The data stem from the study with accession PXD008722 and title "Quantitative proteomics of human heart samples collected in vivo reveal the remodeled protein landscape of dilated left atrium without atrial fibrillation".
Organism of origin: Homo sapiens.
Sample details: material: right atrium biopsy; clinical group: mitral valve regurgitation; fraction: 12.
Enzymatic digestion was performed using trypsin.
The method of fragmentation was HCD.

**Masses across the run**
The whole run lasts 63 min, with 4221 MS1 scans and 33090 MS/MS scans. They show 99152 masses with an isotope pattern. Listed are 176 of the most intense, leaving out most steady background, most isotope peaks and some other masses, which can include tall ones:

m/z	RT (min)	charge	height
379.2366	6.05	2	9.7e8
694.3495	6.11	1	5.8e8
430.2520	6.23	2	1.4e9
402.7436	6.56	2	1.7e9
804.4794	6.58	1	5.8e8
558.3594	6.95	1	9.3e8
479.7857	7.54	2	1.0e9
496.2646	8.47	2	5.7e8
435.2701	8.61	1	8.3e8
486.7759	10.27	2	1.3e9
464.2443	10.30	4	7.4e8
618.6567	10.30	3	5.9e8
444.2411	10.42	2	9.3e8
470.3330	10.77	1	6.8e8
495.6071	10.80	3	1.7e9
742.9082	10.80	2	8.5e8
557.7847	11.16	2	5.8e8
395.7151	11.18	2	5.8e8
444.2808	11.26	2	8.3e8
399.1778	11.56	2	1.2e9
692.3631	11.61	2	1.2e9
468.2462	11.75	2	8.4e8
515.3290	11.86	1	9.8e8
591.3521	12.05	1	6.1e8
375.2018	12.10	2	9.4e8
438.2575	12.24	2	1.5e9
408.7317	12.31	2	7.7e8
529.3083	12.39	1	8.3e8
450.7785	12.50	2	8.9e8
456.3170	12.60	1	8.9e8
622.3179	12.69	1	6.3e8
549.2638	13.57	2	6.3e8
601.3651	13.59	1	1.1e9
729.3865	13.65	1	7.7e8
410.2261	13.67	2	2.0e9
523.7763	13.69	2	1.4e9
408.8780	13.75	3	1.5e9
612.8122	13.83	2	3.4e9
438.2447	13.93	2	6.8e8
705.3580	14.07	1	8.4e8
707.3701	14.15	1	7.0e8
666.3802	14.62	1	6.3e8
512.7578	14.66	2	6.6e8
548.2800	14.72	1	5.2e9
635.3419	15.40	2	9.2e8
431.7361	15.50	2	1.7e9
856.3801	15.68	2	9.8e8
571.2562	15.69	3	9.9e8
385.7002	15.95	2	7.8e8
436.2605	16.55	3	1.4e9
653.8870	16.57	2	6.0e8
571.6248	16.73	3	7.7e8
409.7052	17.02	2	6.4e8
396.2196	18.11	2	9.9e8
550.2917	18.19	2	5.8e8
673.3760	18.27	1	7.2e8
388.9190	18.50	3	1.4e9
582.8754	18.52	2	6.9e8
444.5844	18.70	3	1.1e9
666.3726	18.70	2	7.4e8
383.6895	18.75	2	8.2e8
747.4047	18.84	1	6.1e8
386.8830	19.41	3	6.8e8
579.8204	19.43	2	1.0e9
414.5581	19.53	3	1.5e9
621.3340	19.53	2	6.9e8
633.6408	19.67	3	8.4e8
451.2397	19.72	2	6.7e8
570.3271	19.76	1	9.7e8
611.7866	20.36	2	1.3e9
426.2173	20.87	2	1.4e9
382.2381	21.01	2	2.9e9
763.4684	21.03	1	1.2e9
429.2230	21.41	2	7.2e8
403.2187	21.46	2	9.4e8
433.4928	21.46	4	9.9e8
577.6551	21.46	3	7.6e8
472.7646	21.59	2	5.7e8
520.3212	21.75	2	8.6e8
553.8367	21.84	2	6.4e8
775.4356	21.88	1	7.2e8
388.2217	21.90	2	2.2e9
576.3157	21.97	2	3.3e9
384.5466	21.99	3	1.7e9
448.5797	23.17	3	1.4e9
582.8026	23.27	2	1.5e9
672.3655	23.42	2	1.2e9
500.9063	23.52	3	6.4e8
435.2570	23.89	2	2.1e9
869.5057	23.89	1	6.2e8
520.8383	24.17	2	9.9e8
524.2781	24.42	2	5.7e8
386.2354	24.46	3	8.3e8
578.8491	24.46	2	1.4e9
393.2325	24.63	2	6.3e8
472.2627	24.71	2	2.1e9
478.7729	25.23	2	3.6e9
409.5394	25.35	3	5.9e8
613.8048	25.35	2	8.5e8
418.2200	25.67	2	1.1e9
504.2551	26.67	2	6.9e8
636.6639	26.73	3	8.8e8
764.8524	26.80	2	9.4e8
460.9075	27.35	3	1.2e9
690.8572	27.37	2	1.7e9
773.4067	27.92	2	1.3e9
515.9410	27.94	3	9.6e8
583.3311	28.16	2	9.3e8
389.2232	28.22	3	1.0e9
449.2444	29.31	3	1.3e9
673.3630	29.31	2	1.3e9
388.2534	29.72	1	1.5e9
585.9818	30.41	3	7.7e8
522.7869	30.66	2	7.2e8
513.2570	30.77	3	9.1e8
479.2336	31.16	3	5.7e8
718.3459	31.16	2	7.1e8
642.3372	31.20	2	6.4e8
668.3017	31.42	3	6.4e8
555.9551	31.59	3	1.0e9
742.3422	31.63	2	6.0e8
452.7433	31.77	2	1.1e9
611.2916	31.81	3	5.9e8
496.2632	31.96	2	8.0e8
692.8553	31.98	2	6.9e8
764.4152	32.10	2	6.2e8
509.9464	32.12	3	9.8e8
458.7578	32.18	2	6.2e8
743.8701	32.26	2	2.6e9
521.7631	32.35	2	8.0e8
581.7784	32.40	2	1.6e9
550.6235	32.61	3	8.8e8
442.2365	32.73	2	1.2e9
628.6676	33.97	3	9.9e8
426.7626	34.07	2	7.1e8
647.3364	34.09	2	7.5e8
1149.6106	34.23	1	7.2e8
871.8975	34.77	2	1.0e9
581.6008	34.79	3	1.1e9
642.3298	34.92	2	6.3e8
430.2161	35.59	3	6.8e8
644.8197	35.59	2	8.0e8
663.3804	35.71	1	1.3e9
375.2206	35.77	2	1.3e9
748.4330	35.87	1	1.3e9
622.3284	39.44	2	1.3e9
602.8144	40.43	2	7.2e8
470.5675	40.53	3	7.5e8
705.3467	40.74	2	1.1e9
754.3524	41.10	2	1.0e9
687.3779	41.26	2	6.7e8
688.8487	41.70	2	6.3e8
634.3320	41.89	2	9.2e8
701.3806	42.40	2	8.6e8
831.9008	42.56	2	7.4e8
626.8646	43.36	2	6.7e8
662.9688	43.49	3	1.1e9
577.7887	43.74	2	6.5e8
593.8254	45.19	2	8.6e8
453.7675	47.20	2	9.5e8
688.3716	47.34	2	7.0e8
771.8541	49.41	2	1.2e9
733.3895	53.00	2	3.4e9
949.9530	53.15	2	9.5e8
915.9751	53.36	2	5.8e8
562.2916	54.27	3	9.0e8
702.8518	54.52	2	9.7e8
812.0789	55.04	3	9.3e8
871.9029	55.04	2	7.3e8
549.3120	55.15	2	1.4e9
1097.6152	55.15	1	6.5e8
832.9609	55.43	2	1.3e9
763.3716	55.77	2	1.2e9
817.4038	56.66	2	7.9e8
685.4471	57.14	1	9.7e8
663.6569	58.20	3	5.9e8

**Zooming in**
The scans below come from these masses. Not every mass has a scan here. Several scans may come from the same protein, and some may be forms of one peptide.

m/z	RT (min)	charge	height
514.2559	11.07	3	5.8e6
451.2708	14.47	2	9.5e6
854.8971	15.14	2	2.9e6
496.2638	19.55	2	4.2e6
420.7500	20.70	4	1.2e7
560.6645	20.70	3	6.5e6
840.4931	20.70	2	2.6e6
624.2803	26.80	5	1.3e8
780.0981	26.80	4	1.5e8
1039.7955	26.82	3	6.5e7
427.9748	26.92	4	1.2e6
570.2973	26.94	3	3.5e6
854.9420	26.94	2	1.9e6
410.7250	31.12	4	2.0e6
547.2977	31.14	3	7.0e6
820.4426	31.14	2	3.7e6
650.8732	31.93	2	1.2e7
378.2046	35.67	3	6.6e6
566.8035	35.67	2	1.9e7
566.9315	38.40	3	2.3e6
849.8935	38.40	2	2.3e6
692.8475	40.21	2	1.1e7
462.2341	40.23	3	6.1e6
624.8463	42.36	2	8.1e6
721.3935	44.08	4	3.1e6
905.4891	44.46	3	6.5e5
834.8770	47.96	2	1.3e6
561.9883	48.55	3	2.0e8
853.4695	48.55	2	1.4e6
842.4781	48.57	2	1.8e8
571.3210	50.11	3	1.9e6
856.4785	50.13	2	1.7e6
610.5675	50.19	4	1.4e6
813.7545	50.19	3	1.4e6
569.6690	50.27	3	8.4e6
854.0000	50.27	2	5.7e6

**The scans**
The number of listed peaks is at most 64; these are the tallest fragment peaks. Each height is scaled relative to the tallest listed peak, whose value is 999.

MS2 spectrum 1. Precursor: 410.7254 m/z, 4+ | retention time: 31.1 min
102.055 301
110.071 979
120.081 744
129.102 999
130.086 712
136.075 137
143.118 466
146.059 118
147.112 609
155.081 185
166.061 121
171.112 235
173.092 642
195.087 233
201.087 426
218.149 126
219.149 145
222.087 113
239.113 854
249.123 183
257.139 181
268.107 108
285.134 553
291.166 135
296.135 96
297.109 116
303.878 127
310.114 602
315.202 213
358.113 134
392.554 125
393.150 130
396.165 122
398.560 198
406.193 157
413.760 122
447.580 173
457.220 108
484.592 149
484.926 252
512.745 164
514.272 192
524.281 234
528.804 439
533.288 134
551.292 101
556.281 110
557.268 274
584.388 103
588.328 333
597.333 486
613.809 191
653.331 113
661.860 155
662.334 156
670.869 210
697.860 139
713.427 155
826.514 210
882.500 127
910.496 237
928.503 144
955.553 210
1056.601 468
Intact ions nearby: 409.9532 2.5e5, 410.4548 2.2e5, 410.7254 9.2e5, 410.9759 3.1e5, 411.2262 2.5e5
Peptide call: VAEFHTELERLPAK
Assignment confidence: confident, 99%
Lower-ranked matches: none close
Fragment assignments: 129.102 y1-H2O; 110.071 imm(H); 239.113 int(HT); 120.081 imm(F); 130.086 y1-NH3; 173.092 int(AE-CO); 147.112 y1; 285.134 int(FH); 597.333 y10²⁺; 1056.601 y9; 143.118 a2; 528.804 y9²⁺; 201.087 int(AE); 588.328 y10-H2O²⁺; 102.055 imm(E); 171.112 b2; 315.202 y3; 670.869 y11²⁺; 826.514 y7; 955.553 y8; 398.560 y10³⁺; 514.272 y13³⁺; 257.139 int(FH-CO); 447.580 y11³⁺; 713.427 y6; 661.860 y11-H2O²⁺; 218.149 y2; 413.760 y7²⁺; 584.388 y5

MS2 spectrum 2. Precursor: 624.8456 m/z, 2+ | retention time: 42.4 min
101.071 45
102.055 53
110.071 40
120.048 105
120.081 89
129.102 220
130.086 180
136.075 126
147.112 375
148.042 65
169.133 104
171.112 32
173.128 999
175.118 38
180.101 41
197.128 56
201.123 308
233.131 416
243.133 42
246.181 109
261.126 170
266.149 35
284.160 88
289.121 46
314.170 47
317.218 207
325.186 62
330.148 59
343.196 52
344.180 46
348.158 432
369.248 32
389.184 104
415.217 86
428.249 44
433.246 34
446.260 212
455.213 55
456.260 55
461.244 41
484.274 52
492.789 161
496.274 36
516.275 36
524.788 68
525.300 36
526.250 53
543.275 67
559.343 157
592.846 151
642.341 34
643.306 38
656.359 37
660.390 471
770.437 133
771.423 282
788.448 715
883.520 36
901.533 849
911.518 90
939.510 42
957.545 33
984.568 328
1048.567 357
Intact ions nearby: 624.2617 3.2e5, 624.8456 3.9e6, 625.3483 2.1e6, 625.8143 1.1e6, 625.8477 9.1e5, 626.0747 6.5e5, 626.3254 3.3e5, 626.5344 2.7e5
Peptide call: SLM(+15.99)IQTLEAVK
Assignment confidence: confident, 99%
Lower-ranked matches: none close
Fragment assignments: 173.128 a2; 901.533 y8; 788.448 y7; 660.390 y6; 348.158 b3; 233.131 int(LM(+15.99)-CO); 147.112 y1; 1048.567 y9; 984.568 y9-CH4SO; 201.123 b2; 771.423 y7-NH3; 129.102 y1-H2O; 446.260 y4; 317.218 y3; 130.086 y1-NH3; 261.126 int(LM(+15.99)); 492.789 y9-CH4SO²⁺; 559.343 y5; 592.846 p-CH4SO²⁺; 770.437 y7-H2O; 246.181 y2; 389.184 int(M(+15.99)IQ); 284.160 b3-CH4SO; 415.217 int(TLEA); 524.788 y9²⁺; 325.186 int(IQT-H2O); 330.148 b3-H2O; 102.055 imm(E); 343.196 int(IQT); 314.170 int(LEA); 344.180 int(TLE); 101.071 imm(Q); 428.249 y4-H2O; 939.510 b9-CH4SO; 243.133 int(LE); 461.244 b4; 883.520 y8-H2O; 516.275 y9-NH3²⁺; 525.300 b5-CH4SO; 433.246 a4; 171.112 int(AV)

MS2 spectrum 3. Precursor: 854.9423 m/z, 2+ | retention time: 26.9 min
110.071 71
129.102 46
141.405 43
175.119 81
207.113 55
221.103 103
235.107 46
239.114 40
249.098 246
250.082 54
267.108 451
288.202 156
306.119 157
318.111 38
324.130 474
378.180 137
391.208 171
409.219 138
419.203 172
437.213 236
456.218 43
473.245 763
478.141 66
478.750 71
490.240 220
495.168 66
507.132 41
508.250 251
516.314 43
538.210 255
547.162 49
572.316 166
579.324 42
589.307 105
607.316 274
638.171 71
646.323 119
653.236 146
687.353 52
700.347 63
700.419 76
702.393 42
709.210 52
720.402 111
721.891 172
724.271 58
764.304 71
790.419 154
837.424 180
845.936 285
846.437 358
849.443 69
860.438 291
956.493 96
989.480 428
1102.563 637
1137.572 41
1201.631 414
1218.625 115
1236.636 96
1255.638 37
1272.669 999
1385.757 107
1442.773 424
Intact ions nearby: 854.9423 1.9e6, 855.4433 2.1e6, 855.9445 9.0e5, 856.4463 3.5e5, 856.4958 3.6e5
Peptide call: EHGIAVLEC(+57.02)KVPNSR
Assignment confidence: confident, 99%
Lower-ranked matches: none close
Fragment assignments: 1272.669 y11; 473.245 y4; 1102.563 y9; 324.130 b3; 267.108 b2; 989.480 y8; 1442.773 y13; 1201.631 y10; 846.437 p-H2O²⁺ isotope; 860.438 y7; 845.936 p-H2O²⁺; 607.316 b6; 508.250 b5; 249.098 b2-H2O; 437.213 b4; 490.240 b5-H2O; 419.203 b4-H2O; 721.891 y13²⁺; 572.316 y5; 306.119 b3-H2O; 790.419 y14²⁺; 409.219 a4; 1218.625 b11-H2O; 720.402 b7; 1385.757 y12; 589.307 b6-H2O; 1236.636 b11; 175.119 y1; 110.071 imm(H); 849.443 b8; 456.218 y4-NH3; 702.393 b7-H2O; 579.324 a6; 1137.572 b10; 239.114 a2; 1255.638 y11-NH3

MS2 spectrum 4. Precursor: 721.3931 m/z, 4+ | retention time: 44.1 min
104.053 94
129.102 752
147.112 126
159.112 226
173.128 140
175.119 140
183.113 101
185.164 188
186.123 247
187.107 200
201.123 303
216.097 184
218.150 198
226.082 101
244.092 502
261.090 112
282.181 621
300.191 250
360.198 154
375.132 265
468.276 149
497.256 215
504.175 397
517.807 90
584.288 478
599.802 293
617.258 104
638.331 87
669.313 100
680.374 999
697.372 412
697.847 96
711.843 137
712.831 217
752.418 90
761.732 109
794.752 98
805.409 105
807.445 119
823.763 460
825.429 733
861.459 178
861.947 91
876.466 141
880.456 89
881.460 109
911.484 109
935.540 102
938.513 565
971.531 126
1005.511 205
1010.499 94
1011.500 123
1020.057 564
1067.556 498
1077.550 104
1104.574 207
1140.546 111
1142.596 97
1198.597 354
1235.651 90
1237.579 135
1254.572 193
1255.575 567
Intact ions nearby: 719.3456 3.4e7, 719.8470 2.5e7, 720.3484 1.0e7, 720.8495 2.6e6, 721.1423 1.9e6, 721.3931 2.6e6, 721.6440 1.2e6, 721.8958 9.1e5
Peptide call: LSVISVEDPPQRTAGVKVETTEDLVAK with an M+1 precursor
Assignment confidence: confident, 99%
Lower-ranked matches: none close
Fragment assignments: 680.374 y19³⁺; 129.102 y1-H2O; 825.429 b8-H2O; 282.181 b3-H2O; 1020.057 y19²⁺; 823.763 y23³⁺; 201.123 b2; 300.191 b3; 159.112 y3²⁺; 1104.574 y10; 1005.511 y9; 218.150 y2; 861.459 y24³⁺; 876.466 y8; 173.128 a2; 971.531 y18²⁺; 147.112 y1; 761.732 y21³⁺; 183.113 b2-H2O; 794.752 y22³⁺

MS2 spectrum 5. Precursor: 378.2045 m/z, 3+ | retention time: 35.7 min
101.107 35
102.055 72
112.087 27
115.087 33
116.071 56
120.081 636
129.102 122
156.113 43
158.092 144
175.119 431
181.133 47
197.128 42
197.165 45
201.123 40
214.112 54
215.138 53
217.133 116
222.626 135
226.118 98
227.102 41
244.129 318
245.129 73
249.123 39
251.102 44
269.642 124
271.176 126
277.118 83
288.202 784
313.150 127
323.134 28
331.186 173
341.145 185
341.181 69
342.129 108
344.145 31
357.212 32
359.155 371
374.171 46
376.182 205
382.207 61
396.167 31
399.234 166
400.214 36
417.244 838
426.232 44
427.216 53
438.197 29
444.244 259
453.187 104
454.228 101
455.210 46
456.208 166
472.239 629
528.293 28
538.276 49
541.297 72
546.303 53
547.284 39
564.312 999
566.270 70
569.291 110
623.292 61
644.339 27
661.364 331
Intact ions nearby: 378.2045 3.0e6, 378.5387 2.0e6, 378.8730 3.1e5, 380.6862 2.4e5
Peptide call: KN(+0.98)DIPFELR
Assignment confidence: confident, 99%
Lower-ranked matches: none close
Fragment assignments: 564.312 y4; 417.244 y3; 288.202 y2; 120.081 imm(F); 472.239 b4; 175.119 y1; 359.155 b3; 661.364 y5; 244.129 b2; 444.244 a4; 341.145 b3-H2O; 331.186 y5²⁺; 399.234 y3-H2O; 158.092 y1-NH3; 271.176 y2-NH3; 217.133 int(PF-CO); 569.291 b5; 342.129 b3-NH3; 454.228 b4-H2O; 226.118 b2-H2O; 277.118 int(FE); 245.129 int(PF); 541.297 a5; 102.055 imm(E); 546.303 y4-H2O; 455.210 b4-NH3; 374.171 int(PFE); 227.102 b2-NH3; 249.123 int(FE-CO); 547.284 y4-NH3; 400.214 y3-NH3; 101.107 a1; 344.145 int(N(+0.98)DI); 112.087 imm(R-NH3); 644.339 y5-NH3

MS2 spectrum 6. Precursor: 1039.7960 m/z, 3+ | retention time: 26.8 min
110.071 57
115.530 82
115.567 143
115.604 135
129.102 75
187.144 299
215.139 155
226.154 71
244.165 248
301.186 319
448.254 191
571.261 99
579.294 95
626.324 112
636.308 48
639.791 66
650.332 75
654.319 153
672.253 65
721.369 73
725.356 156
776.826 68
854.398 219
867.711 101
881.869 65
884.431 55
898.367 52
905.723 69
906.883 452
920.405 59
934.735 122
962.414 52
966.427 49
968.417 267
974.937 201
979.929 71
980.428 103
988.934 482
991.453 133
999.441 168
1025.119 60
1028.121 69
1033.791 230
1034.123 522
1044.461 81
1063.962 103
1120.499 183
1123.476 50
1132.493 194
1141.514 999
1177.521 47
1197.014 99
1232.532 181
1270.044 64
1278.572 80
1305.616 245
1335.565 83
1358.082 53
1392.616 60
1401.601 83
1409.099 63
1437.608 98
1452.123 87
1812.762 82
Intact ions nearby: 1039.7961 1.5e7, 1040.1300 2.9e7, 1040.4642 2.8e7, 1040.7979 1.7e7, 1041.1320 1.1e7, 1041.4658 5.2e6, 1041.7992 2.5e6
Peptide call: TLTSGGHAEHEGKPYC(+57.02)NHPC(+57.02)YAAMFGPK
Assignment confidence: confident, 99%
Lower-ranked matches: none close
Fragment assignments: 1141.514 y10; 1034.123 p-NH3³⁺; 988.934 b18²⁺; 906.883 y15²⁺; 301.186 y3; 187.144 a2; 968.417 y26³⁺; 244.165 y2; 1305.616 b13; 1033.791 p-H2O³⁺; 854.398 b9; 1132.493 y19²⁺; 448.254 y4; 1120.499 b11; 1232.532 y21²⁺; 999.441 y17²⁺; 725.356 b8; 215.139 b2; 654.319 b7; 991.453 b10; 934.735 y25³⁺; 626.324 a7; 980.428 b18-NH3²⁺; 1063.962 y18²⁺; 1197.014 y20²⁺; 571.261 y10²⁺; 1437.608 b26²⁺; 579.294 y5; 1452.123 y26²⁺; 1401.601 y25²⁺; 1335.565 b24²⁺; 1812.762 y15; 1044.461 y9; 1278.572 y11; 650.332 y6; 129.102 y1-H2O; 721.369 y7; 226.154 y2-H2O; 979.929 b18-H2O²⁺; 776.826 y13²⁺; 639.791 y11²⁺; 672.253 int(PYC(+57.02)NH); 1270.044 b23²⁺; 1409.099 b25²⁺; 1392.616 y12; 920.405 b17²⁺; 110.071 imm(H); 884.431 y8; 1358.082 y24²⁺; 962.414 y16-NH3²⁺; 898.367 y15-NH3²⁺; 636.308 b7-H2O; 1177.521 b12

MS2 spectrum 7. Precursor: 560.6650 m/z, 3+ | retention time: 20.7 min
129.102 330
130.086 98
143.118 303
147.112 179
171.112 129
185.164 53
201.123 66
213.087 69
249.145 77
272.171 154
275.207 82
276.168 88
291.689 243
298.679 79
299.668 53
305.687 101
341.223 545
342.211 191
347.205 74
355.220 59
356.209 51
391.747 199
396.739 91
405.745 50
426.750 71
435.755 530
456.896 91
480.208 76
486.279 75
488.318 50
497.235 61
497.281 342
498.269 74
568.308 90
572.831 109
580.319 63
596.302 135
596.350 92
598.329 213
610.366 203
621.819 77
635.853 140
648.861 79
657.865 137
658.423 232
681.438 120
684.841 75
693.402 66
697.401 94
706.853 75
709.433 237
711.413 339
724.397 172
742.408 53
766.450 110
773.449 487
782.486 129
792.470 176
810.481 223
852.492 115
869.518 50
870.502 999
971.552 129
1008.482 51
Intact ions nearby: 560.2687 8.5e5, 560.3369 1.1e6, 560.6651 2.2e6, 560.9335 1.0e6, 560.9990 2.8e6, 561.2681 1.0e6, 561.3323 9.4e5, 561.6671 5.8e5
Peptide call: RKPDIVTPN(+0.98)GLNVKK
Assignment confidence: confident, 98%
Lower-ranked matches: none close
Fragment assignments: 870.502 y8; 435.755 y8²⁺; 773.449 y7; 497.281 b4; 129.102 y1-H2O; 143.118 int(GL-CO); 709.433 b6; 658.423 y6; 810.481 b7; 610.366 b5; 342.211 int(NVK); 147.112 y1; 792.470 b7-H2O; 596.302 int(PN(+0.98)GLNV); 782.486 a7; 171.112 int(GL); 971.552 y9; 681.438 a6; 305.687 b5²⁺; 130.086 y1-NH3; 396.739 b7-H2O²⁺; 275.207 y2; 249.145 b4²⁺; 486.279 y9²⁺; 213.087 int(PD); 201.123 int(VT); 497.235 int(PN(+0.98)GLN); 355.220 b6²⁺; 405.745 b7²⁺; 488.318 y4

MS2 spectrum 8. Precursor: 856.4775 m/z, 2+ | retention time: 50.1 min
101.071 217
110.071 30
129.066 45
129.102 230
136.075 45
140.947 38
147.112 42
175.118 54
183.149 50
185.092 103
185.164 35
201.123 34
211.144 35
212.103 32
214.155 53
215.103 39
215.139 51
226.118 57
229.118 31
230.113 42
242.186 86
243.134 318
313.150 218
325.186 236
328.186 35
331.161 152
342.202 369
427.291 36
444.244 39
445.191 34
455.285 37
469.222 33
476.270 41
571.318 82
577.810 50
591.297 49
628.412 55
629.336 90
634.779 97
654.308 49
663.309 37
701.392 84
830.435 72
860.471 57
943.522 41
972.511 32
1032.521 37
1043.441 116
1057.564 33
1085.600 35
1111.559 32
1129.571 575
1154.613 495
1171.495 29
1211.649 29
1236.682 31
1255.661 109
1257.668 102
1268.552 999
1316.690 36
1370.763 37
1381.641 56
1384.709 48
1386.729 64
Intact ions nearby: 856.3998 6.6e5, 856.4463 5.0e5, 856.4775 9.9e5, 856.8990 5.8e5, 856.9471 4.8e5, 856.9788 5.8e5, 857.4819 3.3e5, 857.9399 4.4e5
Peptide call: IEVIKPGDLGVDLTS(+27.99)K
Assignment confidence: possible, 55%
Lower-ranked matches: IEVIKPGDLGVDLT(+27.99)SK [unlikely, 35%]
Too few site-determining ions to place the modification firmly.
Fragment assignments, assuming the first: 1129.571 y11; 342.202 b3; 243.134 b2; 129.102 y1-H2O; 1257.668 y12; 629.336 y12²⁺; 860.471 y8; 215.139 a2; 591.297 y5; 147.112 y1; 476.270 y4; 1370.763 y13; 1032.521 y10; 455.285 b4; 427.291 a4; 328.186 int(VDL); 445.191 int(DLTS(+27.99)); 1111.559 y11-H2O; 1236.682 b12

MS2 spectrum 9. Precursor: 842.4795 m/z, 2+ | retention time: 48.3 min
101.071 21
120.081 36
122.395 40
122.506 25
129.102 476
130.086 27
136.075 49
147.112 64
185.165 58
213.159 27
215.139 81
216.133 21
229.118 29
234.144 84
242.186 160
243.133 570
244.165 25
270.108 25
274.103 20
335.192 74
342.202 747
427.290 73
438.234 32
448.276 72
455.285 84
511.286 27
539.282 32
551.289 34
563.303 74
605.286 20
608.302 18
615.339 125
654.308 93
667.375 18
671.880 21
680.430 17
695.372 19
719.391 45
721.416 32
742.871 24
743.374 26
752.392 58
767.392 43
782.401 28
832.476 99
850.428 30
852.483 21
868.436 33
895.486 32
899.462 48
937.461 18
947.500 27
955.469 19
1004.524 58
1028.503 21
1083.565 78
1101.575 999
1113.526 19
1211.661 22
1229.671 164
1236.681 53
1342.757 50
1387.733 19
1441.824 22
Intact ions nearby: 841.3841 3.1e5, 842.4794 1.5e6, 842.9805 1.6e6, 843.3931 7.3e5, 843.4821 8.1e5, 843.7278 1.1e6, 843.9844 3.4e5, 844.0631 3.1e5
Peptide call: IEVIKPGDLGVDLTSK
Assignment confidence: confident, 99%
Lower-ranked matches: none close
Fragment assignments: 1101.575 y11; 342.202 b3; 243.133 b2; 129.102 y1-H2O; 1229.671 y12; 242.186 int(IK); 615.339 y12²⁺; 832.476 y8; 234.144 y2; 455.285 b4; 215.139 a2; 1083.565 y11-H2O; 335.192 y3; 563.303 y5; 427.290 a4; 448.276 y4; 147.112 y1; 1004.524 y10; 185.165 int(VI-CO); 1236.681 b12; 1342.757 y13; 719.391 y7; 551.289 y11²⁺; 539.282 int(PGDLGV); 721.416 y14²⁺; 229.118 int(EV); 947.500 y9; 130.086 y1-NH3; 213.159 int(VI); 270.108 int(PGD); 1211.661 y12-H2O; 1441.824 y14; 671.880 y13²⁺; 852.483 b8; 216.133 y2-H2O; 680.430 b6

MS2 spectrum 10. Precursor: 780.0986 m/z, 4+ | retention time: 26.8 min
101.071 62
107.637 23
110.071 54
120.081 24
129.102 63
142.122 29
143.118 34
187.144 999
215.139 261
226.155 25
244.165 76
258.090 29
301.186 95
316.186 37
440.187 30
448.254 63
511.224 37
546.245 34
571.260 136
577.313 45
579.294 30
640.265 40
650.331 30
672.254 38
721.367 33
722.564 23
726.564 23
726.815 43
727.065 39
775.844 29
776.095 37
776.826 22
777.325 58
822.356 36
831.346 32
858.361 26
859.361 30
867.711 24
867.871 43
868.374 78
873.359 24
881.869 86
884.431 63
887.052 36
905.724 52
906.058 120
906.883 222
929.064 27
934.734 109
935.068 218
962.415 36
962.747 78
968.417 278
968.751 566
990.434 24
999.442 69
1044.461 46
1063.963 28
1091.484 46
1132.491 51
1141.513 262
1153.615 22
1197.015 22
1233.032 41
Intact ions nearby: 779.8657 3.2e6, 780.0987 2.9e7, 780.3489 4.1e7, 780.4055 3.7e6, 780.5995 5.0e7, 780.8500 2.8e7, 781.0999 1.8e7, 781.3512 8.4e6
Same neutral mass as scan 6, at another charge and at about the same time. Recurring here: that scan's y13²⁺, y15²⁺, y17²⁺, y18²⁺, y19²⁺, y20²⁺, y25³⁺ and y26³⁺.
Peptide call: TLTSGGHAEHEGKPYC(+57.02)NHPC(+57.02)YAAMFGPK
Assignment confidence: confident, 99%
Lower-ranked matches: none close
Fragment assignments: 187.144 a2; 968.751 y26³⁺ isotope; 968.417 y26³⁺; 1141.513 y10; 215.139 b2; 906.883 y15²⁺; 935.068 y25³⁺ isotope; 571.260 y10²⁺; 906.058 y24³⁺ isotope; 934.734 y25³⁺; 301.186 y3; 244.165 y2; 999.442 y17²⁺; 448.254 y4; 129.102 y1-H2O; 884.431 y8; 110.071 imm(H); 905.724 y24³⁺; 1132.491 y19²⁺; 1044.461 y9; 726.815 y26⁴⁺ isotope; 727.065 y26⁴⁺ 2nd isotope; 672.254 int(PYC(+57.02)NH); 776.095 p-NH3⁴⁺ isotope; 316.186 b3; 962.415 y16-NH3²⁺; 721.367 y7; 579.294 y5; 650.331 y6; 775.844 p-NH3⁴⁺; 258.090 int(PC(+57.02)); 1063.963 y18²⁺; 858.361 y14²⁺; 226.155 y2-H2O; 120.081 imm(F); 867.711 y22³⁺; 726.564 y26⁴⁺; 1197.015 y20²⁺; 776.826 y13²⁺

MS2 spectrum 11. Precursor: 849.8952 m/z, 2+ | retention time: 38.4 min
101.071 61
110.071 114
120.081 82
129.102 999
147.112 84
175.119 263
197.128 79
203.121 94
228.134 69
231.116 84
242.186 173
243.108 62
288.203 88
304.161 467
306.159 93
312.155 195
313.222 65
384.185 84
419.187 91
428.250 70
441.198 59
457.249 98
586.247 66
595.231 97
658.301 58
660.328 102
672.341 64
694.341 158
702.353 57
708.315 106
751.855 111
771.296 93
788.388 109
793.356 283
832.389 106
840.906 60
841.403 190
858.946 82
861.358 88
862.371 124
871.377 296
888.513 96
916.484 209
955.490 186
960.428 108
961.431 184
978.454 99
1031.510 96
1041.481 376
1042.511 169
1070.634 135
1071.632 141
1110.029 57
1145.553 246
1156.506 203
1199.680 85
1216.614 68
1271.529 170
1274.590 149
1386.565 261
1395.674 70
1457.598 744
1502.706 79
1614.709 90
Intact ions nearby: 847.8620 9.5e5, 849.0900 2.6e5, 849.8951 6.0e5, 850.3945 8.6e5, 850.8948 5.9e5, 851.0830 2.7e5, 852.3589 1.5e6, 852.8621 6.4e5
Peptide call: LKADDDGIYLC(+57.02)EMR
Assignment confidence: confident, 99%
Lower-ranked matches: none close
Fragment assignments: 1457.598 y12; 1041.481 y8; 871.377 y6; 793.356 y13²⁺; 175.119 y1; 1386.565 y11; 1156.506 y9; 242.186 b2; 1271.529 y10; 708.315 y5; 595.231 y4; 306.159 y2; 428.250 b4; 313.222 b3; 658.301 b6

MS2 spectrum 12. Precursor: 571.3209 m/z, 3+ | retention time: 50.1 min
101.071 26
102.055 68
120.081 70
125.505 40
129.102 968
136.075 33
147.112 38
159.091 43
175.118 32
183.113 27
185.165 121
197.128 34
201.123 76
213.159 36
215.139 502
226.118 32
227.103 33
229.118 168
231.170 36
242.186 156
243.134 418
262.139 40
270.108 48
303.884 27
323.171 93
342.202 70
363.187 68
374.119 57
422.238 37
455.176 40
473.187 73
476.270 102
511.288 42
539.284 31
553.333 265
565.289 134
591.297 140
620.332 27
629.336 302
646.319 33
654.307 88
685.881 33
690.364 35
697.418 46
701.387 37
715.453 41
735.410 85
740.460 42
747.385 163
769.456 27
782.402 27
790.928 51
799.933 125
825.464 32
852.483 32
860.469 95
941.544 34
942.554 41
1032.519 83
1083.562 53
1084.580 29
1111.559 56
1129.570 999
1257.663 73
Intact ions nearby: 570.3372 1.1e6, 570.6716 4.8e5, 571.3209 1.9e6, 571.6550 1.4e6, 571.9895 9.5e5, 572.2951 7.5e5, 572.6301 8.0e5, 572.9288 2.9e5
Relative to scan 9, the neutral mass is about 28.00 Da heavier. Shared peaks include that scan's b2, b3, b8 and y1. Moved by the same mass: that scan's y2 to 262.139, y3 to 363.187, y4 to 476.270, y5 to 591.297, y7 to 747.385.
Peptide call: IEVIKPGDLGVDLTS(+27.99)K
Assignment confidence: probable, 85%
Lower-ranked matches: none close
Fragment assignments: 1129.570 y11; 129.102 y1-H2O; 215.139 a2; 243.134 b2; 629.336 y12²⁺; 229.118 int(EV); 747.385 y7; 242.186 int(IK); 591.297 y5; 565.289 y11²⁺; 799.933 y15²⁺; 185.165 int(VI-CO); 476.270 y4; 860.469 y8; 735.410 y14²⁺; 1032.519 y10; 201.123 int(EV-CO); 1257.663 y12; 342.202 b3; 102.055 imm(E); 363.187 y3; 1111.559 y11-H2O; 790.928 y15-H2O²⁺; 270.108 int(PGD); 262.139 y2; 147.112 y1; 213.159 int(VI); 690.364 y6; 685.881 y13²⁺; 852.483 b8; 539.284 int(PGDLGV); 620.332 y12-H2O²⁺

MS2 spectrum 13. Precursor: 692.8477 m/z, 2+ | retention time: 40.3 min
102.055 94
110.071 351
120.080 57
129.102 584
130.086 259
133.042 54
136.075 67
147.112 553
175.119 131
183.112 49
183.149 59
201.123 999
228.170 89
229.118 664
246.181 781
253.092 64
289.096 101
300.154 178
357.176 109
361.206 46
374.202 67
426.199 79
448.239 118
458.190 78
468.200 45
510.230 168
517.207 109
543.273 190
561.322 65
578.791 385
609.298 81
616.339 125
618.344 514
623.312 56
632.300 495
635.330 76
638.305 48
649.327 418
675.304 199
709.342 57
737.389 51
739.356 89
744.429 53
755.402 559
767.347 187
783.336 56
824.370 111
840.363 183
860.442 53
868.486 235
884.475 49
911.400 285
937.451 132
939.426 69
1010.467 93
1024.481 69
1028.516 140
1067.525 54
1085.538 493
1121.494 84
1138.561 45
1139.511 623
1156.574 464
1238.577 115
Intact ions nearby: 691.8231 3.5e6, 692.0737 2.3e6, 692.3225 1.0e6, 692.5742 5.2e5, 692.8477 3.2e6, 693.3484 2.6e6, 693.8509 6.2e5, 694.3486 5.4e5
Peptide call: DLAGC(+57.02)IHGLSN(+0.98)VK
Assignment confidence: confident, 99%
Lower-ranked matches: none close
Fragment assignments: 201.123 a2; 246.181 y2; 229.118 b2; 1139.511 b11; 129.102 y1-H2O; 755.402 y7; 147.112 y1; 618.344 y6; 1085.538 y10; 1156.574 y11; 578.791 y11²⁺; 110.071 imm(H); 130.086 y1-NH3; 868.486 y8; 543.273 y10²⁺; 767.347 b7; 300.154 b3; 1028.516 y9; 937.451 b9; 448.239 y4; 1238.577 b12; 824.370 b8; 357.176 b4; 517.207 b5; 289.096 int(AGC(+57.02)); 228.170 y2-H2O; 739.356 a7; 1121.494 b11-H2O; 635.330 y12²⁺; 1024.481 b10; 561.322 y5; 1067.525 y10-H2O; 133.042 imm(C(cam)); 737.389 y7-H2O; 361.206 y3; 1138.561 y11-H2O; 468.200 int(GC(+57.02)IH)

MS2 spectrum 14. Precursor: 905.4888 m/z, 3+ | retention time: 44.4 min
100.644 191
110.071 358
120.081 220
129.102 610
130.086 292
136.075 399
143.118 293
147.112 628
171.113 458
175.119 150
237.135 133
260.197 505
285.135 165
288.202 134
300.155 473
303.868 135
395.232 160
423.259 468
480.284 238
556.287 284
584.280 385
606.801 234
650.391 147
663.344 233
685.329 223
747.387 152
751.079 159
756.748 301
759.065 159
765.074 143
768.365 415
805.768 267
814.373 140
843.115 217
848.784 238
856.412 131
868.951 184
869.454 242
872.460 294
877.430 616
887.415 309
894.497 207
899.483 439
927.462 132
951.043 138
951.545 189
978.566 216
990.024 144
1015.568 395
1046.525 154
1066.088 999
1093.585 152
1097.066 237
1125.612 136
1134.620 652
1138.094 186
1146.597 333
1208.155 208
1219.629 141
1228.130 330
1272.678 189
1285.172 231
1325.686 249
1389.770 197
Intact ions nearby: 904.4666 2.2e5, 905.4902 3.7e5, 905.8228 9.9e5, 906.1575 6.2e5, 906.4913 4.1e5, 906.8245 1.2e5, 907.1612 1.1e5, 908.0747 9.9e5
Against scan 1, the neutral mass is about 1074.57 Da heavier. The peaks in common include that scan's b2 and y1. Moved by the same mass, divided by the ion's charge: that scan's y3 to 1389.770 (y12 here), y7²⁺ to 951.043 (y16²⁺ here), y9²⁺ to 1066.088 (y18²⁺ here), y10²⁺ to 1134.620 (y19²⁺ here), y11²⁺ to 1208.155 (y20²⁺ here).
Peptide call: VAEFHTELERLPAKDIQTNVYIK
Assignment confidence: confident, 99%
Lower-ranked matches: none close
Fragment assignments: 1066.088 y18²⁺; 1134.620 y19²⁺; 147.112 y1; 129.102 y1-H2O; 260.197 y2; 300.155 b3; 423.259 y3; 171.113 b2; 899.483 p-H2O³⁺; 136.075 imm(Y); 1015.568 y17²⁺; 584.280 b5; 110.071 imm(H); 1146.597 b20²⁺; 1228.130 b21²⁺; 872.460 y22³⁺; 143.118 a2; 130.086 y1-NH3; 556.287 a5; 805.768 y20³⁺; 1325.686 b11; 869.454 b15²⁺ isotope; 848.784 y21³⁺; 1097.066 b19²⁺; 606.801 b10²⁺; 663.344 b11²⁺; 685.329 b6; 120.081 imm(F); 978.566 y8; 1208.155 y20²⁺; 894.497 y15²⁺; 1389.770 y12; 951.545 y16²⁺ isotope; 1272.678 y21²⁺; 1138.094 b20-NH3²⁺; 868.951 b15²⁺; 285.135 int(FH); 747.387 b13²⁺; 1093.585 y9; 1219.629 b21-NH3²⁺; 814.373 b7; 951.043 y16²⁺; 1125.612 y19-H2O²⁺; 927.462 b8

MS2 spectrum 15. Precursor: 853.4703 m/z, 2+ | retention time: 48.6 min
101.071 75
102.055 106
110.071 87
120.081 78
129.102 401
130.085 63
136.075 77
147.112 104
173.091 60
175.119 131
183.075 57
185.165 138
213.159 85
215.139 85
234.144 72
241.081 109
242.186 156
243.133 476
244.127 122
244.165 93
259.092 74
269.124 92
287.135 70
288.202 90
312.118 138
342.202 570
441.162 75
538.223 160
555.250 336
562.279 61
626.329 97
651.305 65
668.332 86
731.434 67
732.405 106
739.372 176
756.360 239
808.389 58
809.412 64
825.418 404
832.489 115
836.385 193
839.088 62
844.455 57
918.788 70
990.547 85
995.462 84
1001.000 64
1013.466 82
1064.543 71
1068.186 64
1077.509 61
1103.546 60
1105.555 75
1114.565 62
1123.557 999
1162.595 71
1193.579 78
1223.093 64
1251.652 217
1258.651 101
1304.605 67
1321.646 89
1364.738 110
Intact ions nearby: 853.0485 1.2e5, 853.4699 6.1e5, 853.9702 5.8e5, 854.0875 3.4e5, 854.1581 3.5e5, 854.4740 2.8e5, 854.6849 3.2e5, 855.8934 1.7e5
Relative to scan 9, this peptide measures about 21.98 Da heavier. The peaks in common include scan 9's b2, b3, y1 and y2. Shifted by that mass, divided by the ion's charge: scan 9's b12 to 1258.651, y11 to 1123.557, y11²⁺ to 562.279, y12 to 1251.652, y12²⁺ to 626.329.
Peptide call: IEVIKPGDLGVDLTSK, carrying a sodium ion in place of a proton (+21.982 Da) at an undetermined site
Assignment confidence: probable, 90%
Lower-ranked matches: none close
Fragment assignments: 1123.557 y11; 342.202 b3; 243.133 b2; 129.102 y1-H2O; 1251.652 y12; 1364.738 y13; 102.055 imm(E); 732.405 y14²⁺; 147.112 y1; 1258.651 b12; 626.329 y12²⁺; 215.139 a2; 1105.555 y11-H2O; 234.144 y2; 130.085 y1-NH3; 562.279 y11²⁺; 844.455 p-H2O²⁺

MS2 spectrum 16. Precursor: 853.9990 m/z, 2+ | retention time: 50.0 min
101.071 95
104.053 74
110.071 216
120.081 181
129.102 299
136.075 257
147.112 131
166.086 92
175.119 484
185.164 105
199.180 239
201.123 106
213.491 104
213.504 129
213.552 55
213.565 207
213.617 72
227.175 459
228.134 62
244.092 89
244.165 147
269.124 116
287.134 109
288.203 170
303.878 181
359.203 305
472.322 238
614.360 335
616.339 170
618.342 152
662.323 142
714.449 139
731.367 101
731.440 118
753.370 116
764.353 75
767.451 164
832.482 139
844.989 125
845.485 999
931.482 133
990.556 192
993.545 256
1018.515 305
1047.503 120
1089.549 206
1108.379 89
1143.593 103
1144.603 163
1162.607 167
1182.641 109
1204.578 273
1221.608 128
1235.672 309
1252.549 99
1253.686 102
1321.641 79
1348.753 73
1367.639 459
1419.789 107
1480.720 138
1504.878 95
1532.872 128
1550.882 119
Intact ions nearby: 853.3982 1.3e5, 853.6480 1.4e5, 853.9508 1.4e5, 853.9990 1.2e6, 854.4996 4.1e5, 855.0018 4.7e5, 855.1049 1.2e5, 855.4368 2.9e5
Peptide call: RALIAGGGAPEIELALR
Assignment confidence: confident, 99%
Lower-ranked matches: none close
Fragment assignments: 845.485 p-NH3²⁺; 175.119 y1; 1235.672 b13; 993.545 b11; 472.322 y4; 288.203 y2; 767.451 b9; 618.342 b13²⁺; 714.449 y6; 1532.872 b16; 844.989 p-H2O²⁺; 1550.882 y16; 1182.641 y12; 1419.789 b15; 1253.686 y13; 1504.878 a16; 1348.753 b14

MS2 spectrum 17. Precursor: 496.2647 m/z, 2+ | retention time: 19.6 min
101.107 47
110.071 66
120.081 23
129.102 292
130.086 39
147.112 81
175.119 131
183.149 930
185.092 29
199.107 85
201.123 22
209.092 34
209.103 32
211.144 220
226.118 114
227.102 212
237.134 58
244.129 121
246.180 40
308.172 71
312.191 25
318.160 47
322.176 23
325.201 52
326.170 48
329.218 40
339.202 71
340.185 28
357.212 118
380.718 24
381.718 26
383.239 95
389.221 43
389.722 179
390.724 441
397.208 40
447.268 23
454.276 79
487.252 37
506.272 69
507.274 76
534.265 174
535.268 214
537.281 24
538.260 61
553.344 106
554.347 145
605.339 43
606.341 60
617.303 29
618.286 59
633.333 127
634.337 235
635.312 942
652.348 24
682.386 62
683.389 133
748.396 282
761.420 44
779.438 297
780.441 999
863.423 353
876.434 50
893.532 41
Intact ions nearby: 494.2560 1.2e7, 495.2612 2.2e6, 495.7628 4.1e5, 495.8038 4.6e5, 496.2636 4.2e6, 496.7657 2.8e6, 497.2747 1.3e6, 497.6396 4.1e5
Peptide call: KDIPSFER
Assignment confidence: confident, 99%
Lower-ranked matches: none close
Fragment assignments: 635.312 y5; 863.423 y7; 748.396 y6; 227.102 b2-NH3; 175.119 y1; 244.129 b2; 357.212 b3; 226.118 b2-H2O; 339.202 b3-H2O; 538.260 y4; 618.286 y5-NH3; 326.170 int(DIP); 318.160 y5²⁺; 101.107 a1; 329.218 a3; 487.252 p-H2O²⁺; 617.303 y5-H2O; 340.185 b3-NH3; 120.081 imm(F)

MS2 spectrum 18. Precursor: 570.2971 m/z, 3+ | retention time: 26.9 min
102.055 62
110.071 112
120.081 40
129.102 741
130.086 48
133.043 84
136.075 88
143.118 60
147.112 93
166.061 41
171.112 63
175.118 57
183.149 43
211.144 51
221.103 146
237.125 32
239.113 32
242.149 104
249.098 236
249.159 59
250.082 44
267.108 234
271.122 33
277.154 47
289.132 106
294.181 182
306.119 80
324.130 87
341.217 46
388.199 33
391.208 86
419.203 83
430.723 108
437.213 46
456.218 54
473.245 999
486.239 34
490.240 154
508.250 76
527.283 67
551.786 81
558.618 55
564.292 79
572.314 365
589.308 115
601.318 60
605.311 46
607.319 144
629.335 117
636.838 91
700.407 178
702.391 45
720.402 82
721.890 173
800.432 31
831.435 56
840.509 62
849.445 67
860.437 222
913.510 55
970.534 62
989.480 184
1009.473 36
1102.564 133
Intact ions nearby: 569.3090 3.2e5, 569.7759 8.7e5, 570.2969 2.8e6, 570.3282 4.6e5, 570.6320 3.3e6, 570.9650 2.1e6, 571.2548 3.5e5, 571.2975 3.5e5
Same neutral mass as scan 3, in a different charge state and at about the same time. The peaks in common include that scan's b8, y1, y4, y5, y7, y8, y9 and y13²⁺.
Peptide call: EHGIAVLEC(+57.02)KVPNSR
Assignment confidence: confident, 99%
Lower-ranked matches: none close
Fragment assignments: 473.245 y4; 572.314 y5; 249.098 b2-H2O; 267.108 b2; 860.437 y7; 989.480 y8; 700.407 y6; 721.890 y13²⁺; 490.240 b5-H2O; 607.319 b6; 1102.564 y9; 589.308 b6-H2O; 110.071 imm(H); 430.723 y7²⁺; 289.132 int(C(+57.02)K); 242.149 int(GIA); 636.838 y11²⁺; 324.130 b3; 133.043 imm(C(cam)); 419.203 b4-H2O; 720.402 b7; 551.786 y9²⁺; 306.119 b3-H2O; 564.292 p-H2O³⁺; 508.250 b5; 527.283 y14³⁺; 849.445 b8; 171.112 int(GI); 102.055 a1; 143.118 int(GI-CO); 601.318 y10²⁺; 175.118 y1; 831.435 b8-H2O; 456.218 y4-NH3; 341.217 int(GIAV); 437.213 b4; 702.391 b7-H2O; 1009.473 b9; 486.239 y8-H2O²⁺; 388.199 int(C(+57.02)KV); 237.125 y4²⁺; 239.113 a2

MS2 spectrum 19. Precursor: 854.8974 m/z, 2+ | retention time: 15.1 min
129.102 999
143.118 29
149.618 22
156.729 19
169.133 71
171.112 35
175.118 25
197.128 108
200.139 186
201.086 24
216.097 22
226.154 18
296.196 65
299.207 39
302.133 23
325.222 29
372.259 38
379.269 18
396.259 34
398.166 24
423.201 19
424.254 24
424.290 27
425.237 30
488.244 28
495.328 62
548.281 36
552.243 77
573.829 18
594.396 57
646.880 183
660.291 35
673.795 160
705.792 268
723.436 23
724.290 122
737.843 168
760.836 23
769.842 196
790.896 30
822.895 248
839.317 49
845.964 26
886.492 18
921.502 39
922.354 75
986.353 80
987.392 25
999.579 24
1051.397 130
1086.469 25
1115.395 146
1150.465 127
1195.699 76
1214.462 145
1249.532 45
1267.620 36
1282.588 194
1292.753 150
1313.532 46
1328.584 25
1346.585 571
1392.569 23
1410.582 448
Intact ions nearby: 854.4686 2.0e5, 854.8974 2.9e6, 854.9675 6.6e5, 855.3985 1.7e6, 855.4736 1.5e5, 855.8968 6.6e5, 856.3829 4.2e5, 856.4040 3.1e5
Peptide call: VAKPVVEM(+15.99)DGDEM(+15.99)TR
Assignment confidence: confident, 99%
Lower-ranked matches: none close
Fragment assignments: 1346.585 y12-CH4SO; 1410.582 y12; 705.792 y12²⁺; 822.895 p-CH4SO²⁺; 769.842 y13²⁺; 737.843 y13-CH4SO²⁺; 673.795 y12-CH4SO²⁺; 1115.395 y9; 1214.462 y10; 1051.397 y9-CH4SO; 1150.465 y10-CH4SO; 724.290 y6; 986.353 y8; 552.243 y4; 922.354 y8-CH4SO; 296.196 int(PVV); 495.328 b5; 594.396 b6; 839.317 y7; 1313.532 y11; 1249.532 y11-CH4SO; 299.207 b3; 921.502 b9-CH4SO; 171.112 b2; 660.291 y6-CH4SO; 396.259 b4; 425.237 int(PVVE); 143.118 a2; 325.222 int(KPV); 488.244 y4-CH4SO; 424.290 int(KPVV); 175.118 y1; 1392.569 y12-H2O; 760.836 y13-H2O²⁺; 723.436 b7; 423.201 y3
Another precursor seems to contribute: EATNPPVIQEEKPKK [z=2] - 201.086 b2; 302.133 b3; 372.259 y3; 886.492 y7; 999.579 y8; 1195.699 y10; 1292.753 y11

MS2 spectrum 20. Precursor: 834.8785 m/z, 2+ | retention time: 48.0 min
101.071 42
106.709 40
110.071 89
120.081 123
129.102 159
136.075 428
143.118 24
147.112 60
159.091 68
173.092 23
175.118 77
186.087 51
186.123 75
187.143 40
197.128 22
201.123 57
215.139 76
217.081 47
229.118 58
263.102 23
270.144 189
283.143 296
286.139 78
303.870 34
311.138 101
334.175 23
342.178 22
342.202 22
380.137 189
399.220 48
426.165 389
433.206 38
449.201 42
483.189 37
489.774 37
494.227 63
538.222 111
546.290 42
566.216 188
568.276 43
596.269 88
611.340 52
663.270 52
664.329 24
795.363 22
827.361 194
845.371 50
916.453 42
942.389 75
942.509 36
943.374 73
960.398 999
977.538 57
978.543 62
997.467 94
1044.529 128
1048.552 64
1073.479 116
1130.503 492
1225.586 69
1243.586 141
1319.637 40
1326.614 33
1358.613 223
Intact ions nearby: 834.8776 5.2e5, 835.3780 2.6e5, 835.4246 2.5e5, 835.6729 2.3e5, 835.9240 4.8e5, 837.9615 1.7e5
Peptide call: YFDLGLPNRDQTDD
Assignment confidence: probable, 90%
Lower-ranked matches: none close
Fragment assignments: 960.398 y8; 1130.503 y10; 136.075 imm(Y); 426.165 b3; 283.143 a2; 1358.613 y12; 1243.586 y11; 120.081 imm(F); 1073.479 y9; 311.138 b2; 596.269 b5; 286.139 int(DLG); 942.389 y8-H2O; 943.374 y8-NH3; 1225.586 y11-H2O; 229.118 int(DL); 201.123 int(DL-CO); 399.220 int(DLGL); 217.081 int(TD); 568.276 a5; 101.071 imm(Q); 1319.637 b11; 433.206 int(FDLG); 263.102 int(FD)

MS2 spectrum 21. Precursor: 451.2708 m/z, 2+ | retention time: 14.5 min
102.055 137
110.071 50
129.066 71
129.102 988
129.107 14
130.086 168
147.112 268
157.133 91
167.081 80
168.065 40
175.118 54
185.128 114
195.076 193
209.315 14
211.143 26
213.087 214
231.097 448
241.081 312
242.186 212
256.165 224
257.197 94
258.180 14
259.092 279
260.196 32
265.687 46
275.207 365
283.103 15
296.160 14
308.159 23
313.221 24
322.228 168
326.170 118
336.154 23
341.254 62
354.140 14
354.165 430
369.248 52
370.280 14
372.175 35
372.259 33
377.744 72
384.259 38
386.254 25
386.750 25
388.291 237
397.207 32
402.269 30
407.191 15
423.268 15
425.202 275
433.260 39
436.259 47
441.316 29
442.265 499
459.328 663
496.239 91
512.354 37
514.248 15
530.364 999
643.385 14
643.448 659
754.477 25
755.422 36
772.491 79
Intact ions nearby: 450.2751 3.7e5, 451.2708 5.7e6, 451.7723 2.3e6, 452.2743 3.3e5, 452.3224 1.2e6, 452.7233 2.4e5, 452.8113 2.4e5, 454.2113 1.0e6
Peptide call: EQ(+0.98)LAALKK
Assignment confidence: confident, 99%
Lower-ranked matches: none close
Fragment assignments: 530.364 y5; 129.102 y1-H2O; 459.328 y4; 643.448 y6; 442.265 p-H2O²⁺; 231.097 a2; 354.165 b3-H2O; 275.207 y2; 241.081 b2-H2O; 259.092 b2; 425.202 b4-H2O; 147.112 y1; 388.291 y3; 256.165 int(LAA); 242.186 int(LK); 130.086 y1-NH3; 322.228 y6²⁺; 102.055 a1; 185.128 int(LA); 257.197 y2-H2O; 157.133 int(LA-CO); 496.239 b5-H2O; 772.491 y7; 369.248 int(LAAL); 265.687 y5²⁺; 384.259 int(AALK); 755.422 b7; 372.175 b3; 441.316 y4-H2O; 386.750 y7²⁺; 313.221 int(ALK); 514.248 b5; 370.280 y3-H2O; 258.180 y2-NH3

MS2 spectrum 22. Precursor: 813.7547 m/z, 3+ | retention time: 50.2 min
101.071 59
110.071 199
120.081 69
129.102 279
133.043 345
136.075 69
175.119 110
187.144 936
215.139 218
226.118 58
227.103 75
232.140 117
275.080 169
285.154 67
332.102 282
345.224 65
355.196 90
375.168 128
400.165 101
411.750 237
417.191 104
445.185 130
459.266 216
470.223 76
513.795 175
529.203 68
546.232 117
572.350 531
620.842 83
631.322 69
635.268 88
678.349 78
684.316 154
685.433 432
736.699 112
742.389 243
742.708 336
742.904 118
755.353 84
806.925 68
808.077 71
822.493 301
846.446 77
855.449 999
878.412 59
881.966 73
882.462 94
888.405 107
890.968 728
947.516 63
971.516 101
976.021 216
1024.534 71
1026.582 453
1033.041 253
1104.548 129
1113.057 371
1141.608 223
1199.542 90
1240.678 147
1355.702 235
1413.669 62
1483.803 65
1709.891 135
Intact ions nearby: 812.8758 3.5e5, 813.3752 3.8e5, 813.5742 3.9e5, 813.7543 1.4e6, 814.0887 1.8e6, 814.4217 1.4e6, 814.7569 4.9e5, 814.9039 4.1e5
Peptide call: TIC(+57.02)NGIAPEKDVDGFHIINIGR
Assignment confidence: confident, 99%
Lower-ranked matches: none close
Fragment assignments: 855.449 y15²⁺; 187.144 a2; 890.968 y16²⁺; 572.350 y5; 1026.582 y9; 685.433 y6; 1113.057 y20²⁺; 133.043 imm(C(cam)); 822.493 y7; 332.102 int(C(+57.02)NG); 1033.041 y19²⁺; 411.750 y7²⁺; 1355.702 y12; 1141.608 y10; 215.139 b2; 976.021 y18²⁺; 459.266 y4; 110.071 imm(H); 513.795 y9²⁺; 275.080 int(C(+57.02)N); 684.316 int(PEKDVD); 1240.678 y11; 1709.891 y15; 445.185 int(IC(+57.02)NG); 1104.548 b20²⁺; 375.168 b3; 546.232 b5; 232.140 y2; 175.119 y1; 882.462 y16-NH3²⁺; 355.196 int(PEK); 620.842 y11²⁺; 678.349 y12²⁺; 846.446 y15-H2O²⁺; 470.223 int(PEKD); 227.103 int(PE); 881.966 y16-H2O²⁺; 808.077 p-NH3³⁺; 1024.534 y19-NH3²⁺; 120.081 imm(F); 806.925 y14²⁺; 529.203 b5-NH3; 285.154 int(NGI); 345.224 y3; 1483.803 y13; 947.516 y17²⁺; 1413.669 b13

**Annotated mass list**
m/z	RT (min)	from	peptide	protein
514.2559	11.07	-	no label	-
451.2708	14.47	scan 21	EQ(+0.98)LAALKK	ATP5IF1
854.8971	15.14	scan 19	VAKPVVEM(+15.99)DGDEM(+15.99)TR	IDH2
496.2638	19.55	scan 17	KDIPSFER	PSMD8
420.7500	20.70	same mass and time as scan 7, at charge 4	RKPDIVTPN(+0.98)GLNVKK	GYS1
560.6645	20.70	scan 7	RKPDIVTPN(+0.98)GLNVKK	GYS1
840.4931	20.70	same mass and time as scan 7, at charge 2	RKPDIVTPN(+0.98)GLNVKK	GYS1
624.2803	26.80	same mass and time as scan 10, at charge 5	TLTSGGHAEHEGKPYC(+57.02)NHPC(+57.02)YAAMFGPK	CRIP1
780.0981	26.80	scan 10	TLTSGGHAEHEGKPYC(+57.02)NHPC(+57.02)YAAMFGPK	CRIP1
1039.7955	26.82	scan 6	TLTSGGHAEHEGKPYC(+57.02)NHPC(+57.02)YAAMFGPK	CRIP1
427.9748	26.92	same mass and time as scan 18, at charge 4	EHGIAVLEC(+57.02)KVPNSR	OBSL1
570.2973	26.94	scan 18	EHGIAVLEC(+57.02)KVPNSR	OBSL1
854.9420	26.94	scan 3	EHGIAVLEC(+57.02)KVPNSR	OBSL1
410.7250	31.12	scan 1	VAEFHTELERLPAK	PSMD8
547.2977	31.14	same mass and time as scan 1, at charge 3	VAEFHTELERLPAK	PSMD8
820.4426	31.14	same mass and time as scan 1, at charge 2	VAEFHTELERLPAK	PSMD8
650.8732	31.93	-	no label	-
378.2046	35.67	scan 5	KN(+0.98)DIPFELR	GSTT1
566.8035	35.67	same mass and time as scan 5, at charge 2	KN(+0.98)DIPFELR	GSTT1
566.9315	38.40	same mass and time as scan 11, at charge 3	LKADDDGIYLC(+57.02)EMR	OBSL1
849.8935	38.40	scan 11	LKADDDGIYLC(+57.02)EMR	OBSL1
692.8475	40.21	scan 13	DLAGC(+57.02)IHGLSN(+0.98)VK	IDH2
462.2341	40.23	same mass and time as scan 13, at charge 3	DLAGC(+57.02)IHGLSN(+0.98)VK	IDH2
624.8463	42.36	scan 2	SLM(+15.99)IQTLEAVK	MRPS7
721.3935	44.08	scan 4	LSVISVEDPPQRTAGVKVETTEDLVAK with an M+1 precursor	ETFB
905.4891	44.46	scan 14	VAEFHTELERLPAKDIQTNVYIK	PSMD8
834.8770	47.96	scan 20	YFDLGLPNRDQTDD	IDH2
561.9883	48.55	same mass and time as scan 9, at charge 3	IEVIKPGDLGVDLTSK	ETFB
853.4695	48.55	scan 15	IEVIKPGDLGVDLTSK, carrying a sodium ion in place of a proton (+21.982 Da) at an undetermined site	ETFB
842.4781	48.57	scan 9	IEVIKPGDLGVDLTSK	ETFB
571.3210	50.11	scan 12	IEVIKPGDLGVDLTS(+27.99)K	ETFB
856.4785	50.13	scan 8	IEVIKPGDLGVDLTS(+27.99)K (site uncertain)	ETFB
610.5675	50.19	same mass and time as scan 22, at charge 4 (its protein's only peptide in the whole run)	TIC(+57.02)NGIAPEKDVDGFHIINIGR	MTHFD2L (rests on one peptide)
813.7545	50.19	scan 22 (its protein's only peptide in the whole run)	TIC(+57.02)NGIAPEKDVDGFHIINIGR	MTHFD2L (rests on one peptide)
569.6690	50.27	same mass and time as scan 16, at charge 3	RALIAGGGAPEIELALR	CCT4
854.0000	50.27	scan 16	RALIAGGGAPEIELALR	CCT4

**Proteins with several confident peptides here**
- Scans 1, 14 and 17: 3 peptides of 26S proteasome non-ATPase regulatory subunit 8 (PSMD8, P48556). These scans cover residues 159-166 and 205-227 of its 350 residues.
- Scans 3, 11 and 18: 2 peptides of Obscurin-like protein 1 (OBSL1, O75147). These scans cover residues 354-368 and 402-415 of its 1896 residues.
- Scans 4, 8, 9, 12 and 15: 2 peptides of Electron transfer flavoprotein subunit beta (ETFB, P38117). These scans cover residues 206-248 of its 255 residues.
- Scans 13, 19 and 20: 3 peptides of Isocitrate dehydrogenase [NADP], mitochondrial (IDH2, P48735). These scans cover residues 46-60, 81-94 and 414-426 of its 452 residues.